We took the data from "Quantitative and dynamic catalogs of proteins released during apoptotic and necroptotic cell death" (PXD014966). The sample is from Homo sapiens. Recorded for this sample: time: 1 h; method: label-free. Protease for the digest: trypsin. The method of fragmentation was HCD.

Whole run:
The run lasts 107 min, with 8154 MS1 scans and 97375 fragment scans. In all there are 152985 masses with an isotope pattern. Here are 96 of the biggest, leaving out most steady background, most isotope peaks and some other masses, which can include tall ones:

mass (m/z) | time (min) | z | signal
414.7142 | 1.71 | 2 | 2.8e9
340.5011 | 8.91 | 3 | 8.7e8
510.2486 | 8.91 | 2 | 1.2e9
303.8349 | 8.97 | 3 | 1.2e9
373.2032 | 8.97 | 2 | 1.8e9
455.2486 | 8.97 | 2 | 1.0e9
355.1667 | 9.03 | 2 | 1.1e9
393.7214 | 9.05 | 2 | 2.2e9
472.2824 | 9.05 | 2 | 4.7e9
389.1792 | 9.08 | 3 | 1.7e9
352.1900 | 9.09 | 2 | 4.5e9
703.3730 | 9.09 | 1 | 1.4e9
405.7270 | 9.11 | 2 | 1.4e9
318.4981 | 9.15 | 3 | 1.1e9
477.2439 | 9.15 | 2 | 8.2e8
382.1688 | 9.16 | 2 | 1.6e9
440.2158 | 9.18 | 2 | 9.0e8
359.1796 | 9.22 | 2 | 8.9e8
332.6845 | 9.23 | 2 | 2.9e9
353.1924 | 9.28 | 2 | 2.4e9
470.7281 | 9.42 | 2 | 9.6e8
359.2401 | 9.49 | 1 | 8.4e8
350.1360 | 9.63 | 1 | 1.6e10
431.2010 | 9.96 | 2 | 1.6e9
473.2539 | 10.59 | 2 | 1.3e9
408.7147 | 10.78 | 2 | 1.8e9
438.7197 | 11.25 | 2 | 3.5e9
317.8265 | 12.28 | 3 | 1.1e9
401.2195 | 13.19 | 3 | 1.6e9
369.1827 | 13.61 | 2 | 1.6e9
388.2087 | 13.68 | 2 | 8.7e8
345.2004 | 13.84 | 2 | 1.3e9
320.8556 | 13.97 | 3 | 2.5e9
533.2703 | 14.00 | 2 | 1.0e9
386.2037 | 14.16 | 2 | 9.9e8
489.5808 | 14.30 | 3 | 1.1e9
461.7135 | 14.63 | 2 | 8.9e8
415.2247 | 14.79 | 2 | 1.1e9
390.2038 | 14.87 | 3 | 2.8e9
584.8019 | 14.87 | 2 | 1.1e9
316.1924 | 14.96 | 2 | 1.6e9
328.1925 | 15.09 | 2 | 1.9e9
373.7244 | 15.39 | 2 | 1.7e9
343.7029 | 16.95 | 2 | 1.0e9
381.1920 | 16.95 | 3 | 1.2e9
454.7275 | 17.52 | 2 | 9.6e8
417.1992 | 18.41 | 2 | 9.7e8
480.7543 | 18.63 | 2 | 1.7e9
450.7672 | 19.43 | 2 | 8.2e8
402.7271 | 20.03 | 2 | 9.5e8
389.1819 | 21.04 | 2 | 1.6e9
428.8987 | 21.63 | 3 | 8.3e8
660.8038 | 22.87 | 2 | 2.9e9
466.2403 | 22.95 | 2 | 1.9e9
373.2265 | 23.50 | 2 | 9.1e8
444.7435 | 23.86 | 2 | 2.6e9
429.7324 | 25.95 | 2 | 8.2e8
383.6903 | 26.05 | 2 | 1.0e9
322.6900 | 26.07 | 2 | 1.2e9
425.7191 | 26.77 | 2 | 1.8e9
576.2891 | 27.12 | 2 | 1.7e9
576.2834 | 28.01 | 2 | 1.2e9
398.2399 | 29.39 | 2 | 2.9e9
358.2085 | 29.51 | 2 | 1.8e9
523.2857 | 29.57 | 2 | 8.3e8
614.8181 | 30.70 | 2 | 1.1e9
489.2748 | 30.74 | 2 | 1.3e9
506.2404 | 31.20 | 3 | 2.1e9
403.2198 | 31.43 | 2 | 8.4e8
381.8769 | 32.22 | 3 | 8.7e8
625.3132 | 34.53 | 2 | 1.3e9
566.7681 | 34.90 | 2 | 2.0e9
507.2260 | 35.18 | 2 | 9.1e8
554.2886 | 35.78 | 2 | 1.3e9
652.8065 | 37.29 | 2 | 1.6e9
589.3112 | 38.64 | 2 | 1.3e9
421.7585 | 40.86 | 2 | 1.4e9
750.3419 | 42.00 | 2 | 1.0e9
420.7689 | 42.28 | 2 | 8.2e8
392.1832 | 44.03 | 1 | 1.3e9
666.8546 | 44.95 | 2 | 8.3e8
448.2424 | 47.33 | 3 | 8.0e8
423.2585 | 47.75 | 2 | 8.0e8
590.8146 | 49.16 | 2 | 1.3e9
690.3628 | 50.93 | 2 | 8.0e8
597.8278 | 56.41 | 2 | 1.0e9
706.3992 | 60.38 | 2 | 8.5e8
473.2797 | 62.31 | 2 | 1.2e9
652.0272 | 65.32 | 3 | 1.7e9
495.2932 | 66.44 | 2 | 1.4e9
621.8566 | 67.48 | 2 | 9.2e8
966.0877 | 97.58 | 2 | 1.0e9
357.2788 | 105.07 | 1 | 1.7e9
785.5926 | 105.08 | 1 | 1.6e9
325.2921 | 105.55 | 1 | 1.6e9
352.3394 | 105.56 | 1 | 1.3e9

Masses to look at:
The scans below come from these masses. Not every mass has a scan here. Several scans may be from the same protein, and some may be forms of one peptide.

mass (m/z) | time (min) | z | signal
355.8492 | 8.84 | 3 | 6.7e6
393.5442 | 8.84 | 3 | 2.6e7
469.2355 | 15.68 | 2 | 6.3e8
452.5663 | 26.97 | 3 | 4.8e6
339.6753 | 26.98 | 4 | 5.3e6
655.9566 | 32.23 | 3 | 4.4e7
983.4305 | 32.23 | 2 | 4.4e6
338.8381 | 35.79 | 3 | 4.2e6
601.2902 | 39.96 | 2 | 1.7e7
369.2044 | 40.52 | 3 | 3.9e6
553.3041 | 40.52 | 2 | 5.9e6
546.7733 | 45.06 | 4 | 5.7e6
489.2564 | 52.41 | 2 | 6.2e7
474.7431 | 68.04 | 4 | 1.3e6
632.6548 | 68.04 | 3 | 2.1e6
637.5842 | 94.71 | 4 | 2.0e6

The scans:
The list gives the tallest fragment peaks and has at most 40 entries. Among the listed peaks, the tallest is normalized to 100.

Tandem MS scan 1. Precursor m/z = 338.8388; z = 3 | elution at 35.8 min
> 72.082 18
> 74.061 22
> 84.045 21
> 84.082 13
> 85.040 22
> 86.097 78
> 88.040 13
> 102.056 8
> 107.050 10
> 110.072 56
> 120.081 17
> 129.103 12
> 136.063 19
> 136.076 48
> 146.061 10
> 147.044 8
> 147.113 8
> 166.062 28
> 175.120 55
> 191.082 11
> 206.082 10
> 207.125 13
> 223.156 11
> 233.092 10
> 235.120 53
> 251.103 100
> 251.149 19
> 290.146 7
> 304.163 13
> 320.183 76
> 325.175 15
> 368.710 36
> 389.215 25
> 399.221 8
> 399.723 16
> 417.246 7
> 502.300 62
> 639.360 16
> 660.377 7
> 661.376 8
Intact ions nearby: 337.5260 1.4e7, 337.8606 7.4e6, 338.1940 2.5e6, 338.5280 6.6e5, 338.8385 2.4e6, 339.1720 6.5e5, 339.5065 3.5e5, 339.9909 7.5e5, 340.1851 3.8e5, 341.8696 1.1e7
Proposed peptides: {"DYPHLVDR": 0.99}
From: Dedicator of cytokinesis protein 2 (DOCK2, Q92608)
Annotated peaks: Imm-V = 72.082, Imm-L/I = 86.097, a1 = 88.040, Imm-H = 110.072, Imm-Y = 136.076, y1 = 175.120, PH-CO internal = 207.125, HL-CO internal = 223.156, PH internal = 235.120, a2 = 251.103, HL internal = 251.149, y2 = 290.146, y5++ = 320.183, y6++ = 368.710, y3 = 389.215, y4 = 502.300, y5 = 639.360

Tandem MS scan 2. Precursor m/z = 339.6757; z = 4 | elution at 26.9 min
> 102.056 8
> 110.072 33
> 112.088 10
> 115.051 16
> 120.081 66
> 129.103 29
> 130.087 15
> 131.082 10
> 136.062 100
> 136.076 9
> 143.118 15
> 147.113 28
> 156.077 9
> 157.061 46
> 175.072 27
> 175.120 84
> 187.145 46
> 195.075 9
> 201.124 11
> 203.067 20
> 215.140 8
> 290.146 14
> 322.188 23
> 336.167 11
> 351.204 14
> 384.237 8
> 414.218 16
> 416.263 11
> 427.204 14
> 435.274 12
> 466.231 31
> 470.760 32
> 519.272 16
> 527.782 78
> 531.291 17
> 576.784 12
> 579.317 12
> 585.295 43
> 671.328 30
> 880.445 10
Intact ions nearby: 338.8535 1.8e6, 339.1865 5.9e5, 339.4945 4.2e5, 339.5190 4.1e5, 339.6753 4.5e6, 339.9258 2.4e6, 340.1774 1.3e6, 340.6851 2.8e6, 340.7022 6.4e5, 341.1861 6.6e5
Proposed peptides: {"VSDNLRPFHDR": 0.99}
From: Dedicator of cytokinesis protein 2 (DOCK2, Q92608)
Annotated peaks: Imm-H = 110.072, Imm-R-NH3 = 112.088, Imm-F = 120.081, SD-CO internal = 175.072, y1 = 175.120, SD internal = 203.067, y2 = 290.146, y5++ = 336.167, NLR internal = 384.237, y6++ = 414.218, y3 = 427.204, y7++ = 470.760, y8-NH3++ = 519.272, y8++ = 527.782, y9-NH3++ = 576.784, y9++ = 585.295, y5 = 671.328

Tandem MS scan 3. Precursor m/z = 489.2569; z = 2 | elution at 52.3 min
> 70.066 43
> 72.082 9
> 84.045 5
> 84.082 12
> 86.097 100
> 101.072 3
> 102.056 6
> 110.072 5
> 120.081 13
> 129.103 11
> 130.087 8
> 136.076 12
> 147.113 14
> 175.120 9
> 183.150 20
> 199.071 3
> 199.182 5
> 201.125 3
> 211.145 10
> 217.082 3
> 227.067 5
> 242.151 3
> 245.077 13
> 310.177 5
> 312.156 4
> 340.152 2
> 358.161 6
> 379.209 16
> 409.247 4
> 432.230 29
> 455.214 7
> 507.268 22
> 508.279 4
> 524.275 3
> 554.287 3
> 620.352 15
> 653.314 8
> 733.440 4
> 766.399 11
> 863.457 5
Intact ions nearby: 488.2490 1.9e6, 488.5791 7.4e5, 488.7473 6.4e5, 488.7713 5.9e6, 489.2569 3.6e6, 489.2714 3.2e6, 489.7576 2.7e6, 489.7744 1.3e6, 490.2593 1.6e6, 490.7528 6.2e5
Proposed peptides: {"EDIIQGFR": 0.99}
From: X-ray repair cross-complementing protein 5 (XRCC5, P13010)
Annotated peaks: Imm-E-H2O = 84.045, Imm-L/I = 86.097, Imm-Q = 101.072, a1 = 102.056, Imm-F = 120.081, y1 = 175.120, a2 = 217.082, b2-H2O = 227.067, IQ internal = 242.151, b2 = 245.077, b3-H2O = 340.152, b3 = 358.161, y3 = 379.209, y4 = 507.268, y5 = 620.352, y6 = 733.440

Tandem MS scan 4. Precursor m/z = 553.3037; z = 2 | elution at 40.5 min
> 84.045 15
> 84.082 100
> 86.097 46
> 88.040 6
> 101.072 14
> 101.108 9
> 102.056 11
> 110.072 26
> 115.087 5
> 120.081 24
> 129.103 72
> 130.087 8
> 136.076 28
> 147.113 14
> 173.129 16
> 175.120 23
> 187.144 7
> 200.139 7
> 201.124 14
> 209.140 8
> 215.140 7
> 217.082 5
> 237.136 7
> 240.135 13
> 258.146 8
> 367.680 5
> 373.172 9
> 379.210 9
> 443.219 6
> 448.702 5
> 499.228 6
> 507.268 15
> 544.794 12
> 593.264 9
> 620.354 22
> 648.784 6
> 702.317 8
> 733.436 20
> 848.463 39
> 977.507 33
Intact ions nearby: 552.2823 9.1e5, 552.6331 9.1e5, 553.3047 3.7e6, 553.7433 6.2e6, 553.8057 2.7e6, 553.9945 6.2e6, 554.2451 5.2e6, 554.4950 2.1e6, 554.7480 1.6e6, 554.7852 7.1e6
Relative to scan 3, this peptide measures about 128.09 Da heavier. Recurring here: that scan's y1, y3, y4, y5 and y6. Moved by the same mass: scan 3's b2 to 373.172 (b3 here).
Proposed peptides: {"KEDIIQGFR": 0.99}
From: X-ray repair cross-complementing protein 5 (XRCC5, P13010)
Annotated peaks: Imm-E-H2O = 84.045, Imm-K-NH3 = 84.082, Imm-L/I = 86.097, Imm-D = 88.040, Imm-Q = 101.072, a1 = 101.108, Imm-E = 102.056, Imm-F = 120.081, y1 = 175.120, b2-H2O = 240.135, b2 = 258.146, b3 = 373.172, y3 = 379.210, y4 = 507.268, precursor-NH3++ = 544.794, y5 = 620.354, y6 = 733.436, y7 = 848.463, y8 = 977.507

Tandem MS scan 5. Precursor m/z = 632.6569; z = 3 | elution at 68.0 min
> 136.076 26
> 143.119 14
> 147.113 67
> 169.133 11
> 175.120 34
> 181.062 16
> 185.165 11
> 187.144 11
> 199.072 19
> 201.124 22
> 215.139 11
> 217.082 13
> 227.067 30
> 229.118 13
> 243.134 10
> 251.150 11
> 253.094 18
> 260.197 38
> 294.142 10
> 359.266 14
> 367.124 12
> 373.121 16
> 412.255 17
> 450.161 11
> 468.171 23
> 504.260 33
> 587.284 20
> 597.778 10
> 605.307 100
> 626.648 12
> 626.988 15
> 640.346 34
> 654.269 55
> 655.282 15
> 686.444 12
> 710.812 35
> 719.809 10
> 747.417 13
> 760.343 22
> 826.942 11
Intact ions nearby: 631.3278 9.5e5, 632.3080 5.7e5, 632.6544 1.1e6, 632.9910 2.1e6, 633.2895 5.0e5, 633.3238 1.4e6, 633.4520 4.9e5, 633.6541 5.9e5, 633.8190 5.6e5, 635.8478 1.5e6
Proposed peptides: {"EDGTTLHDGFHDLVVLK": 0.99}
From: Dedicator of cytokinesis protein 2 (DOCK2, Q92608)
Annotated peaks: y1 = 147.113, TL-CO internal = 187.144, DL-CO internal = 201.124, TL internal = 215.139, a2 = 217.082, b2-H2O = 227.067, DL internal = 229.118, LH internal = 251.150, HD internal = 253.094, y2 = 260.197, y3 = 359.266, y7++ = 412.255, precursor-H2O+++ = 626.648, precursor-NH3+++ = 626.988, y11++ = 640.346, b12-H2O++ = 654.269, y6 = 686.444, b13-H2O++ = 710.812, b13++ = 719.809, y13++ = 747.417, b14-H2O++ = 760.343

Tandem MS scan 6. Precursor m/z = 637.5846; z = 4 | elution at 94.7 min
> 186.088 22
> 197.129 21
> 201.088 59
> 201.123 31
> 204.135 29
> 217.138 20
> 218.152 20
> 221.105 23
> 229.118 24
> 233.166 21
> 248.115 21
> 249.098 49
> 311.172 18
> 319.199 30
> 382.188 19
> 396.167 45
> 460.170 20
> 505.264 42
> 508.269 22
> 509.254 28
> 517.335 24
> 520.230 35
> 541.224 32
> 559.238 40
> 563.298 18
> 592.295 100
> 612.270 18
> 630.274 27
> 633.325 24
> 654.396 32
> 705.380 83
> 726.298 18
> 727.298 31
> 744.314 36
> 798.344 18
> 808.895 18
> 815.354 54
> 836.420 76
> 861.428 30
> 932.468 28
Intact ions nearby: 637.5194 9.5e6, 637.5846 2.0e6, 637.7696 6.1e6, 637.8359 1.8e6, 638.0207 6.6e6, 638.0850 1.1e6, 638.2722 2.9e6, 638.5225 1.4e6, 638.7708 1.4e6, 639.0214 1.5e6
Proposed peptides: {"QHFIPFHPVTAENDFLHSLLGK": 0.60}
From: Dedicator of cytokinesis protein 2 (DOCK2, Q92608), if the peptide is right
Annotated peaks: y2 = 204.135, b2-H2O = 248.115, b2-NH3 = 249.098, PFH internal = 382.188, b3-NH3 = 396.167, b4-H2O = 508.269, b4-NH3 = 509.254, y5 = 517.335, y10-H2O++ = 563.298, precursor-NH3++++ = 633.325, y6 = 654.396

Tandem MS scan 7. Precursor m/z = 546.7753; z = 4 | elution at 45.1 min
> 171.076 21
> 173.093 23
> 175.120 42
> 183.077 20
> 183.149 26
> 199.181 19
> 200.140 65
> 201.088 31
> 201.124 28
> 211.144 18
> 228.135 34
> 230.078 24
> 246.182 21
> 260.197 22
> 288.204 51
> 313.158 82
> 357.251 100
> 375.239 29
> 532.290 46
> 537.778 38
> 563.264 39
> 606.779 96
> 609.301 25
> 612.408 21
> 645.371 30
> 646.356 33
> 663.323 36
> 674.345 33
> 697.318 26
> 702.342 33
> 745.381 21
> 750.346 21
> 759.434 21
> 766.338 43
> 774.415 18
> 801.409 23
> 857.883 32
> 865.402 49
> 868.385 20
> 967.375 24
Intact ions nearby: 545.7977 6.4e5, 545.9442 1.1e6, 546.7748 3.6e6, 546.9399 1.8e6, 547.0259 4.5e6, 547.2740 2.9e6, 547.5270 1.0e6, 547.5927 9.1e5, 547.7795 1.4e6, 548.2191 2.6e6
Proposed peptides: {"KHEFM[+15.9949]SDTNLSEHAAIPLK": 0.90}
From: Dedicator of cytokinesis protein 2 (DOCK2, Q92608)
Annotated peaks: y2 = 260.197, y3 = 357.251, y7++ = 375.239, y6 = 612.408, b15++ = 857.883

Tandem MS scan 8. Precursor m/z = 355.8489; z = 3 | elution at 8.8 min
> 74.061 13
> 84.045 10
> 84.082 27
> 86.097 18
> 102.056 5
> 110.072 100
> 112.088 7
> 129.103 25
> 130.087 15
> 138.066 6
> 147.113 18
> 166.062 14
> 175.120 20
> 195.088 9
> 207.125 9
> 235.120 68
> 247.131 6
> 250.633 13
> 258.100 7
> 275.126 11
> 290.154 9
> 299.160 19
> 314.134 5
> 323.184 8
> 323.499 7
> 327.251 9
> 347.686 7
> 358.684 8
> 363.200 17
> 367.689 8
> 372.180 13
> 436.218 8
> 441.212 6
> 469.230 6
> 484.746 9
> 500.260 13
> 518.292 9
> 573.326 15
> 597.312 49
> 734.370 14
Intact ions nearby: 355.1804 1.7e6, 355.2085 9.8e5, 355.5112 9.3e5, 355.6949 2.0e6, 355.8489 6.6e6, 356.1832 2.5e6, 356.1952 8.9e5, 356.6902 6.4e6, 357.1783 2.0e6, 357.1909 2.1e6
Proposed peptides: {"PPHHPHTSR": 0.99}
From: Proteasome inhibitor PI31 subunit (PSMF1, Q92530)
Annotated peaks: Imm-T = 74.061, Imm-H = 110.072, Imm-R-NH3 = 112.088, y1 = 175.120, b4++ = 235.120, HH-CO internal = 247.131, y4++ = 250.633, HH internal = 275.126, y5-H2O++ = 290.154, y5++ = 299.160, y8+++ = 323.499, y6-H2O++ = 358.684, y3 = 363.200, y6++ = 367.689, PHH internal = 372.180, y7++ = 436.218, b4 = 469.230, y8++ = 484.746, y4 = 500.260, y5 = 597.312, y6 = 734.370

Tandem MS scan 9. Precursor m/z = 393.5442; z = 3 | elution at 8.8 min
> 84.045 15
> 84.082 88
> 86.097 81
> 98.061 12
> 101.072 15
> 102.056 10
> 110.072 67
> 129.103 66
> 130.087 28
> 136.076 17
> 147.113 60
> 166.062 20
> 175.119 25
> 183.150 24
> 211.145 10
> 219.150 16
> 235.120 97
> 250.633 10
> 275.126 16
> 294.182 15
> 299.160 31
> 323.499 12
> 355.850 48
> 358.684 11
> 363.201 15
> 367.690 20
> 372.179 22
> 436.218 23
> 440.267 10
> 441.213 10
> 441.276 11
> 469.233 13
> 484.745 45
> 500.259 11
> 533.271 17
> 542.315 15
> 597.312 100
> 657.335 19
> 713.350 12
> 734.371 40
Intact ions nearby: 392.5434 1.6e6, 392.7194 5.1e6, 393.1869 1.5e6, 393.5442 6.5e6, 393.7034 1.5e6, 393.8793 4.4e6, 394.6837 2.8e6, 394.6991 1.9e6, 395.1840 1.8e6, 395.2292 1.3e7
Against scan 8, the neutral mass is about 113.09 Da heavier. The two peak together, so the shorter may have broken off the longer in the ion source. The peaks in common include that scan's y4++, y5, y5++, y6, y6++, y7++, y8++ and y8+++.
Proposed peptides: {"IPPHHPHTSR": 0.99}
From: Proteasome inhibitor PI31 subunit (PSMF1, Q92530)
Annotated peaks: Imm-L/I = 86.097, Imm-H = 110.072, y1 = 175.119, a2 = 183.150, b2 = 211.145, PH internal = 235.120, y4++ = 250.633, HH internal = 275.126, y5++ = 299.160, y8+++ = 323.499, y9+++ = 355.850, y6-H2O++ = 358.684, y3 = 363.201, y6++ = 367.690, PHH internal = 372.179, y7++ = 436.218, PPHH internal = 469.233, y8++ = 484.745, y4 = 500.259, y9++ = 533.271, y5 = 597.312, y6 = 734.371

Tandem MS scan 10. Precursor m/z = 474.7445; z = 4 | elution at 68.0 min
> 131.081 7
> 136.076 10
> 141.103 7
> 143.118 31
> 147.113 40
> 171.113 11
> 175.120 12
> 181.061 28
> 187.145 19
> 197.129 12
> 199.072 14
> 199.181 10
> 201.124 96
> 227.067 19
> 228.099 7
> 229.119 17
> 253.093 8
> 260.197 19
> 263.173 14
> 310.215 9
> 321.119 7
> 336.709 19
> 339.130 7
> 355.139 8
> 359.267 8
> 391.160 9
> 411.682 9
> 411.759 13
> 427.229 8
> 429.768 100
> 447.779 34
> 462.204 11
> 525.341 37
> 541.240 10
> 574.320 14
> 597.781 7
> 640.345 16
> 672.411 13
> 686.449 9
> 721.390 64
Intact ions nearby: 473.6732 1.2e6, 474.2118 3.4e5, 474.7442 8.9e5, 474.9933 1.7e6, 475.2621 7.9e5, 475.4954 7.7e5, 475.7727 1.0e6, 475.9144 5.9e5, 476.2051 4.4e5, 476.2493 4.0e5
Same neutral mass as scan 5, in a different charge state and at about the same time. Shared peaks include scan 5's y1, y2, y3, y6 and y11++.
Proposed peptides: {"EDGTTLHDGFHDLVVLK": 0.90}
From: Dedicator of cytokinesis protein 2 (DOCK2, Q92608)
Annotated peaks: y1 = 147.113, b2-H2O = 227.067, y2 = 260.197, y3 = 359.267, y11+++ = 427.229, y11++ = 640.345, y6 = 686.449

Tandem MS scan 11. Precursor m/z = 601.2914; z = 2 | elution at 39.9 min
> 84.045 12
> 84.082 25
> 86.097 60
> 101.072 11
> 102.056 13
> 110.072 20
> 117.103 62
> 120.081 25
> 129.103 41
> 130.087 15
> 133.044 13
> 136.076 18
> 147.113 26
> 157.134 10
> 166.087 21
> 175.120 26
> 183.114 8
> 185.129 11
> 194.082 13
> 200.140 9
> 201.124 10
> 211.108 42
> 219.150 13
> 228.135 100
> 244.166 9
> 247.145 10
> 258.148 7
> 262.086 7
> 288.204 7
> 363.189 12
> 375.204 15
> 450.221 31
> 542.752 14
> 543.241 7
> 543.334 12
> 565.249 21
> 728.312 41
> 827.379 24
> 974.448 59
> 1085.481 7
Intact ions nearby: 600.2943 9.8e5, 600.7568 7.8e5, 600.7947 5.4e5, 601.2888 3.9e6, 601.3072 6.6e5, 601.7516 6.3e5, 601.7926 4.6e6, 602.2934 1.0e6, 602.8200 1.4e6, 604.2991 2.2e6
Proposed peptides: {"VQFVYDSSEK": 0.99}
From: Lysosome-associated membrane glycoprotein 5 (LAMP5, Q9UJQ1)
Annotated peaks: Imm-E-H2O = 84.045, Imm-K-NH3 = 84.082, Imm-Q = 101.072, Imm-E = 102.056, Imm-F = 120.081, y1-H2O = 129.103, y1-NH3 = 130.087, Imm-Y = 136.076, y1 = 147.113, a2 = 200.140, b2-NH3 = 211.108, FV-CO internal = 219.150, b2 = 228.135, FV internal = 247.145, y2-H2O = 258.148, y3 = 363.189, b3 = 375.204, y4 = 450.221, y9-H2O++ = 542.752, y9-NH3++ = 543.241, y5 = 565.249, y6 = 728.312, y7 = 827.379, y8 = 974.448, y9-NH3 = 1085.481

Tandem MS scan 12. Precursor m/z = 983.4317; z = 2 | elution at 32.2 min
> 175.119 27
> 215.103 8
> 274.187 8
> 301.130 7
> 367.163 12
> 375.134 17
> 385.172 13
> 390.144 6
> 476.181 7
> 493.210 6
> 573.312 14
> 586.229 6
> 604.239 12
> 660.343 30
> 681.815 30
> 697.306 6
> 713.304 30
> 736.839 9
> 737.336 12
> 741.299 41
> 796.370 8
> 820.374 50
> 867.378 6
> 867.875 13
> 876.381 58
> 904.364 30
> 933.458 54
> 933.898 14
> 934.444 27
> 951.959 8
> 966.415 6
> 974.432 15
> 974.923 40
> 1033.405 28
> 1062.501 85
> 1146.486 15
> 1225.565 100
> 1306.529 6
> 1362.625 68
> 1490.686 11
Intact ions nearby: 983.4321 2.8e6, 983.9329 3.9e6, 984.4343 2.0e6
Proposed peptides: {"VDC[+57.0215]TQHYELC[+57.0215]SGNQVR": 0.99}
From: Thioredoxin domain-containing protein 5 (TXNDC5, Q8NBS9)
Annotated peaks: y1 = 175.119, b2 = 215.103, y2 = 274.187, HY internal = 301.130, b3 = 375.134, C[+57.0215]TQ internal = 390.144, b4 = 476.181, y5 = 573.312, b5-H2O = 586.229, b5 = 604.239, y6 = 660.343, y11++ = 681.815, a6 = 713.304, y12-H2O++ = 736.839, y12-NH3++ = 737.336, b6 = 741.299, y13++ = 796.370, y7 = 820.374, y14-H2O++ = 867.378, y14-NH3++ = 867.875, y14++ = 876.381, b7 = 904.364, y8 = 933.458, y15++ = 933.898, precursor-H2O++ = 974.432, precursor-NH3++ = 974.923, b8 = 1033.405, y9 = 1062.501, b9 = 1146.486, y10 = 1225.565, b10 = 1306.529, y11 = 1362.625, y12 = 1490.686

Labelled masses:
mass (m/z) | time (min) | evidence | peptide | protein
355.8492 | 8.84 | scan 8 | PPHHPHTSR | PSMF1
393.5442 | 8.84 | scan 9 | IPPHHPHTSR | PSMF1
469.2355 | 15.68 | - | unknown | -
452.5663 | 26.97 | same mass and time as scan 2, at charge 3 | VSDNLRPFHDR | DOCK2
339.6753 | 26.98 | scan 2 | VSDNLRPFHDR | DOCK2
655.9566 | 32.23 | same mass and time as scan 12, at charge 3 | VDC[+57.0215]TQHYELC[+57.0215]SGNQVR | TXNDC5
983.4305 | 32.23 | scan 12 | VDC[+57.0215]TQHYELC[+57.0215]SGNQVR | TXNDC5
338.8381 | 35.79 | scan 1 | DYPHLVDR | DOCK2
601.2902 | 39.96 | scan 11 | VQFVYDSSEK | LAMP5
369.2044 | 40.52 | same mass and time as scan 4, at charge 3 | KEDIIQGFR | XRCC5
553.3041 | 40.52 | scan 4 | KEDIIQGFR | XRCC5
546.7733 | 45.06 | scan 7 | KHEFM[+15.9949]SDTNLSEHAAIPLK | DOCK2
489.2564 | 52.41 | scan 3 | EDIIQGFR | XRCC5
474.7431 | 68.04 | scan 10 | EDGTTLHDGFHDLVVLK | DOCK2
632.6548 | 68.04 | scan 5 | EDGTTLHDGFHDLVVLK | DOCK2
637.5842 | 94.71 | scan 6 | QHFIPFHPVTAENDFLHSLLGK (uncertain) | DOCK2, if the peptide is right

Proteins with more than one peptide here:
- Scans 1, 2, 5, 7 and 10: 4 peptides of Dedicator of cytokinesis protein 2 (DOCK2, Q92608). These scans cover residues 396-403, 537-553, 1591-1601 and 1726-1744 of its 1830 residues. Scan 6 may belong here too.
- Scans 3 and 4: 2 peptides of X-ray repair cross-complementing protein 5 (XRCC5, P13010). These scans cover residues 307-315 of its 732 residues.
- Scans 8 and 9: 2 peptides of Proteasome inhibitor PI31 subunit (PSMF1, Q92530). These scans cover residues 171-180 of its 271 residues.